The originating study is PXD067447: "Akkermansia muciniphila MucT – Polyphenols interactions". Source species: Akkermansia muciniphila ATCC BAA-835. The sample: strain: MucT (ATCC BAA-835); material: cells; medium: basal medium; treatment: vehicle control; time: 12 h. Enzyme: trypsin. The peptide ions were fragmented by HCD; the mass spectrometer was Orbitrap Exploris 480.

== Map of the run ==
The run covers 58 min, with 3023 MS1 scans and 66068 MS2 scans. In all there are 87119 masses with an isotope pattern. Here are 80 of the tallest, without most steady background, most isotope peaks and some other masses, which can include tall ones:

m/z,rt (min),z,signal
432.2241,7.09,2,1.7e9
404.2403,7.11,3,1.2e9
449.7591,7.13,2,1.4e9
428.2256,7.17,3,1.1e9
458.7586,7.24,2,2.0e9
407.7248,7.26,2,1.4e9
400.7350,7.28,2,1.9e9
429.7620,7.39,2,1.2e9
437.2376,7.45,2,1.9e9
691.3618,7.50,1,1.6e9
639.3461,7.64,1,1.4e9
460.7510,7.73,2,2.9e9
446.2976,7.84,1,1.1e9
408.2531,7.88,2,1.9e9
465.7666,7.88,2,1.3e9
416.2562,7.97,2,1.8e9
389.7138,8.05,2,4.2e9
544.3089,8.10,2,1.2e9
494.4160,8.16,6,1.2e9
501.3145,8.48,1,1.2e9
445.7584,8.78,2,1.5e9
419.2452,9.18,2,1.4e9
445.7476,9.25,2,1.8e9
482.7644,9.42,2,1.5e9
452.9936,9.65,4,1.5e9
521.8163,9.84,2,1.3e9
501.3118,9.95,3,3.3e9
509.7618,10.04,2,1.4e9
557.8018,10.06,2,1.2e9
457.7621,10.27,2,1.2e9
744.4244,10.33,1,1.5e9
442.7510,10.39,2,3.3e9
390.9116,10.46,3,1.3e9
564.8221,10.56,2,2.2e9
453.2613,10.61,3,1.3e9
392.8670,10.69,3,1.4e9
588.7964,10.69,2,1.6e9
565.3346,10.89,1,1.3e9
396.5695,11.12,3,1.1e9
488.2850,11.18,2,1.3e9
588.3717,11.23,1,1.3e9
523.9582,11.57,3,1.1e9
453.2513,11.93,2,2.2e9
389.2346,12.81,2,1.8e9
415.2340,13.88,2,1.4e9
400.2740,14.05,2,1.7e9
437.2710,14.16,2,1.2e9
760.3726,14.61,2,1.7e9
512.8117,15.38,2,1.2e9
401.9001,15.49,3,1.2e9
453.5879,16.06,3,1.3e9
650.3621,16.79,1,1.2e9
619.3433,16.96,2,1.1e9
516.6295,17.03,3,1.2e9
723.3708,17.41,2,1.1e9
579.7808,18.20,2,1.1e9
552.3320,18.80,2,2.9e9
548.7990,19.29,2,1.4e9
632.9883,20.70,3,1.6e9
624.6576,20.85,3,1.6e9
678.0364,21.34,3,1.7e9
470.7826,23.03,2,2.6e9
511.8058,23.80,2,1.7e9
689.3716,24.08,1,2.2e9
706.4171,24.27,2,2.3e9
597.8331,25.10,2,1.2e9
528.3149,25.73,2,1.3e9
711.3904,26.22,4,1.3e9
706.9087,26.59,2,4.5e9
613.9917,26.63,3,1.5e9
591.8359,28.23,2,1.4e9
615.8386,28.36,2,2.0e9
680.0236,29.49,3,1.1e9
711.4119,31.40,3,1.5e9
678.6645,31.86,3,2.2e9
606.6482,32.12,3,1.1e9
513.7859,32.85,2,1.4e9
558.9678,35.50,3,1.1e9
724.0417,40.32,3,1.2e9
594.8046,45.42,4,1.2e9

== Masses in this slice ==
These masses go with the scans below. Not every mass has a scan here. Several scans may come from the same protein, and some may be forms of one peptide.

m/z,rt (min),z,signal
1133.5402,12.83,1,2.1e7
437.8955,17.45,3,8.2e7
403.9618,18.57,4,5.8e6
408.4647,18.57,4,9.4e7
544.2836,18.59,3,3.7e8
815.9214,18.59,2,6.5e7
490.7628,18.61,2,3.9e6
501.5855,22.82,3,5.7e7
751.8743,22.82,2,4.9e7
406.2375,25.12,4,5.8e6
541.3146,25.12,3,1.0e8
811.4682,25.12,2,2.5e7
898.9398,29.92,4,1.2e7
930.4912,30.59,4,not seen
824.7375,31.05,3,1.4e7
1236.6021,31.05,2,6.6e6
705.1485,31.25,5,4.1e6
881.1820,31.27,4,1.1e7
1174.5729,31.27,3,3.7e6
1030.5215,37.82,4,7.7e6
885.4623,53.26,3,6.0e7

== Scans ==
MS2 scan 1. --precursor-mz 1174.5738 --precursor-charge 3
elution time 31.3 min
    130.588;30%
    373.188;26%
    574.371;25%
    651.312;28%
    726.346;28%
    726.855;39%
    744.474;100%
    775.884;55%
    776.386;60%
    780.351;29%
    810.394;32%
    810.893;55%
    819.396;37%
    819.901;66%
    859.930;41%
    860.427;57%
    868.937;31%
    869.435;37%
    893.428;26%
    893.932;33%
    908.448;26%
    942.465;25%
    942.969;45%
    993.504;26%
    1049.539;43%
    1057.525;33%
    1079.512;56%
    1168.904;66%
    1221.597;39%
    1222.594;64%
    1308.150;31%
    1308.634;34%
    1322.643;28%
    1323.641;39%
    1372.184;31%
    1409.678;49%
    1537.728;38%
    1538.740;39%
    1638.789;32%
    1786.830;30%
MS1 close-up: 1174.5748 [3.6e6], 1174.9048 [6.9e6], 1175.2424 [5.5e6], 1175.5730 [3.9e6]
Assignments:
PFQ internal: 373.188
y5: 574.371
b6: 651.312
b13(2+): 726.346
y7: 744.474
b14(2+): 775.884
b14(2+) M+1: 776.386
b7: 780.351
b15-H2O(2+): 810.394
b15-NH3(2+): 810.893
b15(2+): 819.396
y17(2+): 819.901
b16-H2O(2+): 859.930
b16-NH3(2+): 860.427
b16(2+): 868.937
b16(2+) M+1: 869.435
y18(2+): 893.428
y18(2+) M+1: 893.932
b8: 908.448
b17(2+): 942.465
y19(2+): 942.969
y10: 1049.539
b10: 1079.512
precursor-NH3(3+): 1168.904
y12: 1221.597
y13: 1322.643
b12: 1323.641
y14: 1409.678
y16: 1537.728
y16 M+1: 1538.740
y17: 1638.789
Candidate: IAEAEHEKGNPFQVSVFTGASTGDSCDGILSRAK, 99%
From: Succinate CoA transferase (Amuc_0206, B2UMA1)

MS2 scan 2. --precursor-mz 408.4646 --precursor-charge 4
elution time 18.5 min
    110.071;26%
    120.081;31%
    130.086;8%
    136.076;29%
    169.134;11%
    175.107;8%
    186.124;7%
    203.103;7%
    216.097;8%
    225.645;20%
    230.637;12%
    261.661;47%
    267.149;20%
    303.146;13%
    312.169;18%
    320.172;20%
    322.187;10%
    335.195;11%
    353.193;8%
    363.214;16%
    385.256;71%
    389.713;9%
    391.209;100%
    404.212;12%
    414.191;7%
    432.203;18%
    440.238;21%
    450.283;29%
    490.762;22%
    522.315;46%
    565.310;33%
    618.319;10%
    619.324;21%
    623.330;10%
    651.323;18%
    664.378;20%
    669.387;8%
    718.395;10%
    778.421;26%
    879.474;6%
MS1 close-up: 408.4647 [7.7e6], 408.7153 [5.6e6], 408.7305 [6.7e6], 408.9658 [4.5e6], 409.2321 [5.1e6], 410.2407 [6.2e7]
Assignments:
imm F: 120.081
y1-NH3: 130.086
imm Y: 136.076
TT-CO internal: 175.107
TT internal: 203.103
TN internal: 216.097
y3(2+): 225.645
b2-NH3: 303.146
b2: 320.172
a3: 363.214
y6(2+): 389.713
b3: 391.209
precursor-NH3(4+): 404.212
y7(2+): 440.238
y3: 450.283
y8(2+): 490.762
y4: 565.310
a5: 623.330
b5: 651.323
y5: 664.378
y6: 778.421
y7: 879.474
Candidate: YRAPYTTNVDFRK, 99%
From: Succinate CoA transferase (Amuc_0206, B2UMA1)

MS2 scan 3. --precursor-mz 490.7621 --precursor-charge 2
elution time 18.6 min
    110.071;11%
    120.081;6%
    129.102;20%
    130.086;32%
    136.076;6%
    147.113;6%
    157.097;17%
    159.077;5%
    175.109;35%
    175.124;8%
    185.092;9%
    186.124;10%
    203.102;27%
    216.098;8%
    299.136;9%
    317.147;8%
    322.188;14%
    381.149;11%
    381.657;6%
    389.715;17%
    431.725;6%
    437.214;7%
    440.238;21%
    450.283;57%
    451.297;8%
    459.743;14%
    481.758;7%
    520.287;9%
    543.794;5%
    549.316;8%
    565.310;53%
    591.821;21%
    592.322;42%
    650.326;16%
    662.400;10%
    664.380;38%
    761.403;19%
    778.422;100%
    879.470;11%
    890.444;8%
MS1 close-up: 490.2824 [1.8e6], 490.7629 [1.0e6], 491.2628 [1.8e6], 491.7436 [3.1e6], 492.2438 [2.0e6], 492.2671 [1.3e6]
Compared with scan 2, this peptide measures about 650.32 Da lighter. The peaks in common include scan 2's y3, y4, y5, y6, y6(2+), y7 and y7(2+).
Assignments:
imm F: 120.081
y1-H2O: 129.102
y1-NH3: 130.086
y1: 147.113
a2: 175.109
b2-H2O: 185.092
b2: 203.102
TN internal: 216.098
b3-H2O: 299.136
b3: 317.147
y6(2+): 389.715
y7-NH3(2+): 431.725
y7(2+): 440.238
y3: 450.283
precursor-H2O(2+): 481.758
y4: 565.310
y5: 664.380
y6: 778.422
y7: 879.470
Candidate: TTNVDFRK, 99%
From: Succinate CoA transferase (Amuc_0206, B2UMA1)

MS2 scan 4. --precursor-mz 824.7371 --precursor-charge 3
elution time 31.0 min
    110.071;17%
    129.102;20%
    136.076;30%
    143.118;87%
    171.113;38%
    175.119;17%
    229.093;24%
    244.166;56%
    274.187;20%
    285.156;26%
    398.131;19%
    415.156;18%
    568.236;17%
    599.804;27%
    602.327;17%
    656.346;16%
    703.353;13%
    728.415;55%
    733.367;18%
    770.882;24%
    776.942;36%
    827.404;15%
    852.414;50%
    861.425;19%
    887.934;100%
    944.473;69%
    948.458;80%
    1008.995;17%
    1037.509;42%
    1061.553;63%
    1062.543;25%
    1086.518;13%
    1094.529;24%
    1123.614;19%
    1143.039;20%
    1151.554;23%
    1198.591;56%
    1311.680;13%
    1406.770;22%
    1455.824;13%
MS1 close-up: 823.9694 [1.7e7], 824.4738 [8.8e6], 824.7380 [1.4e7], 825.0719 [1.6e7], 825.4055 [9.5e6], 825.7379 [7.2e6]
Assignments:
imm H: 110.071
imm Y: 136.076
a2: 143.118
b2: 171.113
y1: 175.119
NN internal: 229.093
y2: 274.187
b3: 285.156
NNGE internal: 415.156
b6-NH3: 568.236
y10(2+): 599.804
y5: 602.327
y11(2+): 656.346
y6: 733.367
y13(2+): 770.882
y14(2+): 852.414
y7: 861.425
y15(2+): 887.934
y16(2+): 944.473
y8: 948.458
y17(2+): 1008.995
y18(2+): 1037.509
y19(2+): 1094.529
y20-NH3(2+): 1143.039
y20(2+): 1151.554
y10: 1198.591
y11: 1311.680
Candidate: AVNNGEIAYNDIHLSQMAQEVR, 99%
From: Succinate CoA transferase (Amuc_0206, B2UMA1)

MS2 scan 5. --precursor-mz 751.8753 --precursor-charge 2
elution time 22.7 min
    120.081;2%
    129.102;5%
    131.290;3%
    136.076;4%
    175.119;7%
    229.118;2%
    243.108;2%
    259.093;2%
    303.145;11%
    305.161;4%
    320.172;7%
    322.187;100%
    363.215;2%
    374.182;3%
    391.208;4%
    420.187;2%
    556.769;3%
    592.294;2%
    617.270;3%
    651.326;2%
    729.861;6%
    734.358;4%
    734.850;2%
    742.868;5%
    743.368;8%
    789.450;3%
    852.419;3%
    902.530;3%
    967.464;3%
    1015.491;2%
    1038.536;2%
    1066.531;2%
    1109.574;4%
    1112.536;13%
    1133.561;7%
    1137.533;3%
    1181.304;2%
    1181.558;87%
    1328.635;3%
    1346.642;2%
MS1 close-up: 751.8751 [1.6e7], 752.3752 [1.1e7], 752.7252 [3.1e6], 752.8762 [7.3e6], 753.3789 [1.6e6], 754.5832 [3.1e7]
Against scan 2, the neutral mass is about 128.09 Da lighter. Shared peaks include scan 2's b2, b3 and b5. Shifted by that mass: scan 2's y3 to 322.187 (y2 here).
Assignments:
imm F: 120.081
imm Y: 136.076
y1: 175.119
b2-NH3: 303.145
y2-NH3: 305.161
b2: 320.172
y2: 322.187
a3: 363.215
b3-NH3: 374.182
b3: 391.208
y3-NH3: 420.187
y9(2+): 556.769
y10(2+): 592.294
b5: 651.326
b6-H2O: 734.358
precursor-H2O(2+): 742.868
precursor-H2O(2+) M+1: 743.368
y7: 852.419
b8: 967.464
y8: 1015.491
a9: 1038.536
b9: 1066.531
y9: 1112.536
b10: 1181.558
b11: 1328.635
Candidate: YRAPYTTNVDFR, 99%
From: Succinate CoA transferase (Amuc_0206, B2UMA1)

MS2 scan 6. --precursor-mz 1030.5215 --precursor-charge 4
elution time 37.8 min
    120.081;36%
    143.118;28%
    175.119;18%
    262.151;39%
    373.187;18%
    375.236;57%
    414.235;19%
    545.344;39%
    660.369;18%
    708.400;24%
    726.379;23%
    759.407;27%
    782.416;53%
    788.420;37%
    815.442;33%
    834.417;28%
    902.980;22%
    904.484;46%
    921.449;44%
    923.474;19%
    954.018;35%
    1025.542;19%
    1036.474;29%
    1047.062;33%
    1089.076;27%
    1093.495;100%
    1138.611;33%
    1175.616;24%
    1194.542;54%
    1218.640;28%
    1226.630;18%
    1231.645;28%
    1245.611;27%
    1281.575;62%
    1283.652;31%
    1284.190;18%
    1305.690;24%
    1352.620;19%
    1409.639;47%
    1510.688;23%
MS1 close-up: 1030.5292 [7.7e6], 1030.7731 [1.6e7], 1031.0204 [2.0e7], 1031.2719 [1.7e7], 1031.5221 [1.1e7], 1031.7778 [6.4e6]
Assignments:
imm F: 120.081
a2: 143.118
y1: 175.119
y2: 262.151
PFQ internal: 373.187
y3: 375.236
b5: 414.235
y5: 545.344
y6: 660.369
b21(3+): 726.379
b22(3+): 759.407
b23(3+): 788.420
y7: 834.417
b18(2+): 902.980
y8: 921.449
y9: 1036.474
b21(2+): 1089.076
y10: 1093.495
b22(2+): 1138.611
y11: 1194.542
b24(2+): 1231.645
y12: 1281.575
y13: 1352.620
y14: 1409.639
y15: 1510.688
Candidate: AVTAALAKIAEAEHEKGNPFQVSVFTGASTGDSC[Propionamide]DGILSR, 90%
From: Succinate CoA transferase (Amuc_0206, B2UMA1)

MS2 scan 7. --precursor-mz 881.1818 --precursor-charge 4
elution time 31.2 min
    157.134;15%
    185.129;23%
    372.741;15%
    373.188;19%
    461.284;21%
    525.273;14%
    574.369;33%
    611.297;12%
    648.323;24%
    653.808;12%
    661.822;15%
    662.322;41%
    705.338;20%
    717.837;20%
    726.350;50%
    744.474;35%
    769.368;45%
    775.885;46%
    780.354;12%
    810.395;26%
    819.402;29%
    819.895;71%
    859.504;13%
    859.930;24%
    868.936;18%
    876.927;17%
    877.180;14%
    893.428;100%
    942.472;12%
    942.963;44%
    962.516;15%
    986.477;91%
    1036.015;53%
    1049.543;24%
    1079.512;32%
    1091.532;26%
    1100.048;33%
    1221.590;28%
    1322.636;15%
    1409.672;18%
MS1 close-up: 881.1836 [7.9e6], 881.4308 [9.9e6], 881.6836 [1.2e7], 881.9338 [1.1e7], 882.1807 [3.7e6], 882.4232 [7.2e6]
The same neutral mass as scan 1, in a different charge state and at about the same time. Recurring here: scan 1's y7, y10, y12, y13, y14, y17(2+), y18(2+) and y19(2+).
Assignments:
a2: 157.134
b2: 185.129
y7(2+): 372.741
PFQ internal: 373.188
y4: 461.284
y10(2+): 525.273
y5: 574.369
y12(2+): 611.297
b12-NH3(2+): 653.808
y13(2+): 661.822
b12(2+): 662.322
y14(2+): 705.338
b13-NH3(2+): 717.837
b13(2+): 726.350
y7: 744.474
y16(2+): 769.368
b14(2+): 775.885
b7: 780.354
b15-H2O(2+): 810.395
b15(2+): 819.402
y17(2+): 819.895
y8: 859.504
b16-H2O(2+): 859.930
b16(2+): 868.936
precursor-NH3(4+): 876.927
precursor-NH3(4+) M+1: 877.180
y18(2+): 893.428
b17(2+): 942.472
y19(2+): 942.963
y9: 962.516
y20(2+): 986.477
y21(2+): 1036.015
y10: 1049.543
b10: 1079.512
b21-H2O(2+): 1091.532
y22(2+): 1100.048
y12: 1221.590
y13: 1322.636
y14: 1409.672
Candidate: IAEAEHEKGNPFQVSVFTGASTGDSCDGILSRAK, 99%
From: Succinate CoA transferase (Amuc_0206, B2UMA1)

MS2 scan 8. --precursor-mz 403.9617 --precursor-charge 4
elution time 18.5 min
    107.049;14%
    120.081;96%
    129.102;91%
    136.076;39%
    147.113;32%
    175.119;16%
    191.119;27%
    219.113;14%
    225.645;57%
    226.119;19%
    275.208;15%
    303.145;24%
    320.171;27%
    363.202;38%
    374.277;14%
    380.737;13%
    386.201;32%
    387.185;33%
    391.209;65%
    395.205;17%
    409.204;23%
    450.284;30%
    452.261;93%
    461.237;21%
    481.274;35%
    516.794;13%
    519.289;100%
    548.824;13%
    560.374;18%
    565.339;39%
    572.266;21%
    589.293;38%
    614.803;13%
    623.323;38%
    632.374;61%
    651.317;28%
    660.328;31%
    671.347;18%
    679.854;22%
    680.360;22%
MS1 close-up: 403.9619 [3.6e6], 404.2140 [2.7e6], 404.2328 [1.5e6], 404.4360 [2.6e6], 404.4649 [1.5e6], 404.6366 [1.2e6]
Assignments:
imm F: 120.081
y1-H2O: 129.102
imm Y: 136.076
y1: 147.113
y3(2+): 225.645
b2-NH3: 303.145
b2: 320.171
b3: 391.209
b7-H2O(2+): 409.204
y3: 450.284
b5: 651.317
Candidate: YRAPYT[Dehydrated]TNVDFRK, 15%; else YRAPYTT[Dehydrated]NVDFRK, 15%
The site of the modification is ambiguous.
From: Succinate CoA transferase (Amuc_0206, B2UMA1), if the peptide is right

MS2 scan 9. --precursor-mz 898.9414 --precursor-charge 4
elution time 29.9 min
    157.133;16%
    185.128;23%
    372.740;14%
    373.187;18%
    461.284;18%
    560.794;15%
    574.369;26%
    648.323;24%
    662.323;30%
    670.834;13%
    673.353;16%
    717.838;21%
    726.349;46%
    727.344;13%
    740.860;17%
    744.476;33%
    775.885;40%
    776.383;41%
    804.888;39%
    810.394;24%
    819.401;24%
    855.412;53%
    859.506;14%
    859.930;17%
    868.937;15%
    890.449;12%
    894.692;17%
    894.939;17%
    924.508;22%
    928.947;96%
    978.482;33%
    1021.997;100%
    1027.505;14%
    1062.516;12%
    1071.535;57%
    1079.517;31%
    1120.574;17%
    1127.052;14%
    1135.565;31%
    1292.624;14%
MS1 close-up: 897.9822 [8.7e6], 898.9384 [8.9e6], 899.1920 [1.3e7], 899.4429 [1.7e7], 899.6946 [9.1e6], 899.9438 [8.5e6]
Compared with scan 1, the neutral mass is about 71.04 Da heavier. Shared peaks include that scan's b10, b13(2+), b14(2+), b15(2+), b16(2+), y5 and y7. Moved by the same mass, divided by the ion's charge: that scan's y10 to 1120.574, y12 to 1292.624, y17(2+) to 855.412, y18(2+) to 928.947, y19(2+) to 978.482.
Assignments:
a2: 157.133
b2: 185.128
y7(2+): 372.740
PFQ internal: 373.187
y4: 461.284
y10(2+): 560.794
y5: 574.369
b12(2+): 662.323
b13-NH3(2+): 717.838
b13(2+): 726.349
y14(2+): 740.860
y7: 744.476
b14(2+): 775.885
y15(2+): 776.383
y16(2+): 804.888
b15-H2O(2+): 810.394
b15(2+): 819.401
y17(2+): 855.412
y8: 859.506
b16-H2O(2+): 859.930
b16(2+): 868.937
precursor-NH3(4+): 894.692
precursor-NH3(4+) M+1: 894.939
y18(2+): 928.947
y19(2+): 978.482
y20(2+): 1021.997
y21(2+): 1071.535
b10: 1079.517
y10: 1120.574
y22-NH3(2+): 1127.052
y22(2+): 1135.565
y12: 1292.624
Candidate: IAEAEHEKGNPFQVSVFTGASTGDSC[Propionamide]DGILSRAK, 75%
From: Succinate CoA transferase (Amuc_0206, B2UMA1), if the peptide is right

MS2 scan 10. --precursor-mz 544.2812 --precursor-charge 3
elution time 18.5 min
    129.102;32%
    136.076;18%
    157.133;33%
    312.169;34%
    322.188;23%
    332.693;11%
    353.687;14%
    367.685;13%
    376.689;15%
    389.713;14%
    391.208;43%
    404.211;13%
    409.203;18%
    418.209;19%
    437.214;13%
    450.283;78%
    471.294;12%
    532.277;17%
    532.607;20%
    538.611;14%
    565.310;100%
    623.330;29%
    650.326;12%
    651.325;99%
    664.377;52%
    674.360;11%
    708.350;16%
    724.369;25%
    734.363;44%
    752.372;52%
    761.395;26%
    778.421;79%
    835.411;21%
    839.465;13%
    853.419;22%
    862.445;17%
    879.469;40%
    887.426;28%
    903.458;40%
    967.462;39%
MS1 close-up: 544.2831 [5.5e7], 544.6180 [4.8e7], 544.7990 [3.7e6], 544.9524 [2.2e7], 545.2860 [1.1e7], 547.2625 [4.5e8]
Same neutral mass as scan 2, in a different charge state and at about the same time. The peaks in common include that scan's b3, b5, y3, y4, y5, y6, y6(2+) and y7.
Assignments:
y1-H2O: 129.102
imm Y: 136.076
y5(2+): 332.693
b6-H2O(2+): 367.685
b6(2+): 376.689
y6(2+): 389.713
b3: 391.208
b7-H2O(2+): 418.209
y3: 450.283
precursor-NH3(3+): 538.611
y4: 565.310
a5: 623.330
b5: 651.325
y5: 664.377
b6-H2O: 734.363
b6: 752.372
y6-NH3: 761.395
y6: 778.421
b7-H2O: 835.411
b7: 853.419
y7-NH3: 862.445
y7: 879.469
b8: 967.462
Candidate: YRAPYTTNVDFRK, 98%
From: Succinate CoA transferase (Amuc_0206, B2UMA1)

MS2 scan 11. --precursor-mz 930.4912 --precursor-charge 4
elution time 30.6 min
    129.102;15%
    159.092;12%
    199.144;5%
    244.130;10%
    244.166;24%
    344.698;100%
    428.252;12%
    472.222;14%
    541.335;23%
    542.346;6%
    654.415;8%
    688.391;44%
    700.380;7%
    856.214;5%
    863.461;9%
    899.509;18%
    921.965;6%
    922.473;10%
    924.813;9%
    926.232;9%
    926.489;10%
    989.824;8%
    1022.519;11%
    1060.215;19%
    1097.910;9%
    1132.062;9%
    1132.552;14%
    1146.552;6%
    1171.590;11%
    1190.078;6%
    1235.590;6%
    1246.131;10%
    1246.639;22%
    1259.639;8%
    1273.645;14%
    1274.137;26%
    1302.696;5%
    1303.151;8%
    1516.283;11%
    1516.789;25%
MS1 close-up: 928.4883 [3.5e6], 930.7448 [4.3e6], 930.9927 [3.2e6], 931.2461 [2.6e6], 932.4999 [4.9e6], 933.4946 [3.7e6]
Assignments:
DK internal: 244.130
y5(2+): 344.698
b4: 428.252
b5: 541.335
b6: 654.415
y5: 688.391
precursor-NH3(4+): 926.232
precursor-NH3(4+) M+1: 926.489
y27(3+): 1022.519
y28(3+): 1060.215
y29(3+): 1097.910
b28(2+): 1516.283
b28(2+) M+1: 1516.789
Candidate: LADKIIVELNAAHSKSAMGLHDVYEPLDPPYRR, 60%
From: Succinate CoA transferase (Amuc_0206, B2UMA1), if the peptide is right

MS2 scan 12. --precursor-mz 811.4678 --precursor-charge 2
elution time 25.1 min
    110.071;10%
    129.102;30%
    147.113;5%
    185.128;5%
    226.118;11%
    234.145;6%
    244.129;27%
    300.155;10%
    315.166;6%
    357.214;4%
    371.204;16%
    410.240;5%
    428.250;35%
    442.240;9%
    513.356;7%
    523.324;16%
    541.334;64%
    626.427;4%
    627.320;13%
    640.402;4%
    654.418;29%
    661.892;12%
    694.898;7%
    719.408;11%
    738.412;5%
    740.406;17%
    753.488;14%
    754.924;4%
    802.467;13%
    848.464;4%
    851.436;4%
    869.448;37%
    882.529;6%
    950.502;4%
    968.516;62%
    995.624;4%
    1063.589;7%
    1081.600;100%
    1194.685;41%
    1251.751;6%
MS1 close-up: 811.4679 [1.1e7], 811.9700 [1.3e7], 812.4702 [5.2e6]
Assignments:
imm H: 110.071
y1-H2O: 129.102
y1: 147.113
b2: 185.128
y2: 234.145
DK internal: 244.129
b3: 300.155
ADK internal: 315.166
DKI internal: 357.214
y3: 371.204
b4-H2O: 410.240
b4: 428.250
y4: 442.240
b5-H2O: 523.324
b5: 541.334
a6: 626.427
y6: 627.320
b6: 654.418
y12(2+): 661.892
b13(2+): 694.898
y13(2+): 719.408
b14(2+): 738.412
y7: 740.406
b7: 753.488
y14(2+): 754.924
precursor-H2O(2+): 802.467
y8-H2O: 851.436
y8: 869.448
b8: 882.529
y9-H2O: 950.502
y9: 968.516
y10-H2O: 1063.589
y10: 1081.600
y11: 1194.685
Candidate: LADKIIVELNAAHSK, 99%
From: Succinate CoA transferase (Amuc_0206, B2UMA1)

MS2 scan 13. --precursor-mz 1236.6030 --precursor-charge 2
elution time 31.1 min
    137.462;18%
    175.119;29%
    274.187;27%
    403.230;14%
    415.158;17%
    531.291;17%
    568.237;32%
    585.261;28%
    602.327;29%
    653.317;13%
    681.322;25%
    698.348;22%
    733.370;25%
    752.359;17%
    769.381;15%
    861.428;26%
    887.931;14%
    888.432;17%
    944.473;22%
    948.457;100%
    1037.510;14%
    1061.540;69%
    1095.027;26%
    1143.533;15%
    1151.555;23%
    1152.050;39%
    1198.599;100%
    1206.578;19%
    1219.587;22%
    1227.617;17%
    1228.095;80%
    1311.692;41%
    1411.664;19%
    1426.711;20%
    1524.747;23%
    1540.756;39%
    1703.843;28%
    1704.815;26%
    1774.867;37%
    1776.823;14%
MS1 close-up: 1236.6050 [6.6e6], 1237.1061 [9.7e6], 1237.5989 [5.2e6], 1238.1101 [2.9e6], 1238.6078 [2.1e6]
The same neutral mass as scan 4, at another charge and at about the same time. Recurring here: scan 4's y7, y8, y10, y11, y15(2+), y16(2+), y18(2+) and y20(2+).
Assignments:
y1: 175.119
y2: 274.187
y3: 403.230
NNGE internal: 415.158
y4: 531.291
b6-NH3: 568.237
b6: 585.261
y5: 602.327
b7-NH3: 681.322
b7: 698.348
y6: 733.370
b8-NH3: 752.359
b8: 769.381
y7: 861.428
y15(2+): 887.931
y15(2+) M+1: 888.432
y16(2+): 944.473
y8: 948.457
y18(2+): 1037.510
y9: 1061.540
y20(2+): 1151.555
y20(2+) M+1: 1152.050
y10: 1198.599
precursor-NH3(2+): 1228.095
y11: 1311.692
b13: 1411.664
y12: 1426.711
b14: 1524.747
y13: 1540.756
y14: 1703.843
y15: 1774.867
Candidate: AVNNGEIAYNDIHLSQMAQEVR, 99%
From: Succinate CoA transferase (Amuc_0206, B2UMA1)

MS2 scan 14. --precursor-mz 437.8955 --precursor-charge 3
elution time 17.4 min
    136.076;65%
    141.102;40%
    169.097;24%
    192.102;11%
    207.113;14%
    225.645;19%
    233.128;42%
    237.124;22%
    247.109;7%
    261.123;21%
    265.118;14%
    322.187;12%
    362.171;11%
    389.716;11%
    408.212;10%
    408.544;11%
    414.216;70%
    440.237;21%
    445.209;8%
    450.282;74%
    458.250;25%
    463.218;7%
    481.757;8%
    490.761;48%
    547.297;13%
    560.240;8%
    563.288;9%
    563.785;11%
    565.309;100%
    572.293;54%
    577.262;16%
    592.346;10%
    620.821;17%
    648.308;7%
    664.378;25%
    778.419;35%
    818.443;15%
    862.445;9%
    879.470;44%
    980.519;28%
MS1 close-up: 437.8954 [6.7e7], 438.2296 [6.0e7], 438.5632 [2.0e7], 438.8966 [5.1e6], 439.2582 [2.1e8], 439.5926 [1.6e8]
Relative to scan 10, the neutral mass is about 319.16 Da lighter. Recurring here: scan 10's y3, y4, y5, y6, y6(2+) and y7.
Assignments:
imm Y: 136.076
a2: 141.102
b2: 169.097
y3(2+): 225.645
PY-CO internal: 233.128
YT-CO internal: 237.124
YT-H2O internal: 247.109
PY internal: 261.123
YT internal: 265.118
PYT internal: 362.171
y6(2+): 389.716
y10(3+): 414.216
y7(2+): 440.237
y3: 450.282
PYTT internal: 463.218
y8-H2O(2+): 481.757
y8(2+): 490.761
y4-H2O: 547.297
y9-H2O(2+): 563.288
y9-NH3(2+): 563.785
y4: 565.309
y9(2+): 572.293
PYTTN internal: 577.262
y10(2+): 620.821
y5: 664.378
y6: 778.419
y7-NH3: 862.445
y7: 879.470
y8: 980.519
Candidate: APYTTNVDFRK, 99%
From: Succinate CoA transferase (Amuc_0206, B2UMA1)

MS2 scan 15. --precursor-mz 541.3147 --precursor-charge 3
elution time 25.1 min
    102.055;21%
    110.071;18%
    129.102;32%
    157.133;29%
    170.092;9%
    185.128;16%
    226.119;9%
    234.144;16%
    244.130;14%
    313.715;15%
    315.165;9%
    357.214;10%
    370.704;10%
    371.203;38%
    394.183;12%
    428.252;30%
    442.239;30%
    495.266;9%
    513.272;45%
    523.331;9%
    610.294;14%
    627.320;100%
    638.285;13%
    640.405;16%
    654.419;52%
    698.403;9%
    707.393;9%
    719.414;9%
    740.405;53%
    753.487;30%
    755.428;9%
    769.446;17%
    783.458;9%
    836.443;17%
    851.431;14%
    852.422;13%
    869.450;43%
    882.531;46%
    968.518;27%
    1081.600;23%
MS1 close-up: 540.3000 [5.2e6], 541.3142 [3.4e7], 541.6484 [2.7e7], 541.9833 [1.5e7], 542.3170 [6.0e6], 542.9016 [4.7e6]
Same neutral mass as scan 12, in a different charge state and at about the same time. Recurring here: scan 12's y3, y4, y6, y7, y8, y9, y10 and y13(2+).
Assignments:
imm E: 102.055
imm H: 110.071
y1-H2O: 129.102
a2: 157.133
b2: 185.128
y2: 234.144
DK internal: 244.130
ADK internal: 315.165
DKI internal: 357.214
y7(2+): 370.704
y3: 371.203
NAAH internal: 394.183
b4: 428.252
y4: 442.239
y5-H2O: 495.266
y5: 513.272
y6-NH3: 610.294
y6: 627.320
b6: 654.419
y13(2+): 719.414
y7: 740.405
b7: 753.487
y8-H2O: 851.431
y8-NH3: 852.422
y8: 869.450
b8: 882.531
y9: 968.518
y10: 1081.600
Candidate: LADKIIVELNAAHSK, 99%
From: Succinate CoA transferase (Amuc_0206, B2UMA1)

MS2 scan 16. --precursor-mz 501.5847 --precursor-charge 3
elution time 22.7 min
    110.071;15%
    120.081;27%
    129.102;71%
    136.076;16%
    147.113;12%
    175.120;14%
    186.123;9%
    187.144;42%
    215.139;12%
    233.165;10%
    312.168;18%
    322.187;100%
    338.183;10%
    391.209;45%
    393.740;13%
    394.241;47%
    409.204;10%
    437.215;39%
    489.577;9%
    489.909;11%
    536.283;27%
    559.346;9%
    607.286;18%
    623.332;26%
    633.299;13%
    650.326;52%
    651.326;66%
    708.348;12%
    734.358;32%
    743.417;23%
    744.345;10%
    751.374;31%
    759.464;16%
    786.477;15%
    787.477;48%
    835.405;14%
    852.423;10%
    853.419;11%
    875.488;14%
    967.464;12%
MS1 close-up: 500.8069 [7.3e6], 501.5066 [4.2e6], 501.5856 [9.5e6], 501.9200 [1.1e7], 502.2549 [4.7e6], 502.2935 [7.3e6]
Same neutral mass as scan 5, at another charge and at about the same time. The peaks in common include scan 5's b3, b5, b8, y1, y2 and y7.
Assignments:
imm F: 120.081
imm Y: 136.076
y1: 175.120
y2: 322.187
b3: 391.209
y3: 437.215
y4: 536.283
a5: 623.332
y5-NH3: 633.299
y5: 650.326
b5: 651.326
b6-H2O: 734.358
y6: 751.374
b7-H2O: 835.405
y7: 852.423
b7: 853.419
b8: 967.464
Candidate: YRAPYTTNVDFR, 99%
From: Succinate CoA transferase (Amuc_0206, B2UMA1)

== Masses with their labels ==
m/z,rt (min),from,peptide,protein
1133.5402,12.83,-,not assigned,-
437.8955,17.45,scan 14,APYTTNVDFRK,Succinate CoA transferase (B2UMA1)
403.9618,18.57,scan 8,YRAPYT[Dehydrated]TNVDFRK (only a guess),"Succinate CoA transferase (B2UMA1), if the peptide is right"
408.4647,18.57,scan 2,YRAPYTTNVDFRK,Succinate CoA transferase (B2UMA1)
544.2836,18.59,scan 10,YRAPYTTNVDFRK,Succinate CoA transferase (B2UMA1)
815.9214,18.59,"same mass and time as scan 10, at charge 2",YRAPYTTNVDFRK,Succinate CoA transferase (B2UMA1)
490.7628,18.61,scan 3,TTNVDFRK,Succinate CoA transferase (B2UMA1)
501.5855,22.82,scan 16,YRAPYTTNVDFR,Succinate CoA transferase (B2UMA1)
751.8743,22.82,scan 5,YRAPYTTNVDFR,Succinate CoA transferase (B2UMA1)
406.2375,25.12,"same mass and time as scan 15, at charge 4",LADKIIVELNAAHSK,Succinate CoA transferase (B2UMA1)
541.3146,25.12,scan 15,LADKIIVELNAAHSK,Succinate CoA transferase (B2UMA1)
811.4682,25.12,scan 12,LADKIIVELNAAHSK,Succinate CoA transferase (B2UMA1)
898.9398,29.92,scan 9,IAEAEHEKGNPFQVSVFTGASTGDSC[Propionamide]DGILSRAK (uncertain),"Succinate CoA transferase (B2UMA1), if the peptide is right"
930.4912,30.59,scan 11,LADKIIVELNAAHSKSAMGLHDVYEPLDPPYRR (uncertain),"Succinate CoA transferase (B2UMA1), if the peptide is right"
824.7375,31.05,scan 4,AVNNGEIAYNDIHLSQMAQEVR,Succinate CoA transferase (B2UMA1)
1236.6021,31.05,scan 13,AVNNGEIAYNDIHLSQMAQEVR,Succinate CoA transferase (B2UMA1)
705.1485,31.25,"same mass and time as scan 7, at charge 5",IAEAEHEKGNPFQVSVFTGASTGDSCDGILSRAK,Succinate CoA transferase (B2UMA1)
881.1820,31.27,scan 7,IAEAEHEKGNPFQVSVFTGASTGDSCDGILSRAK,Succinate CoA transferase (B2UMA1)
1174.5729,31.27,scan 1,IAEAEHEKGNPFQVSVFTGASTGDSCDGILSRAK,Succinate CoA transferase (B2UMA1)
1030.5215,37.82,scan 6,AVTAALAKIAEAEHEKGNPFQVSVFTGASTGDSC[Propionamide]DGILSR,Succinate CoA transferase (B2UMA1)
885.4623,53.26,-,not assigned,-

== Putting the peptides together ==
- Scans 1, 2, 3, 4, 5, 6, 7, 10, 12, 13, 14, 15 and 16: 8 peptides of Succinate CoA transferase (Amuc_0206, B2UMA1). These scans cover residues 34-75, 79-113 and 151-165 of its 498 residues. Scans 8, 9 and 11 may belong here too.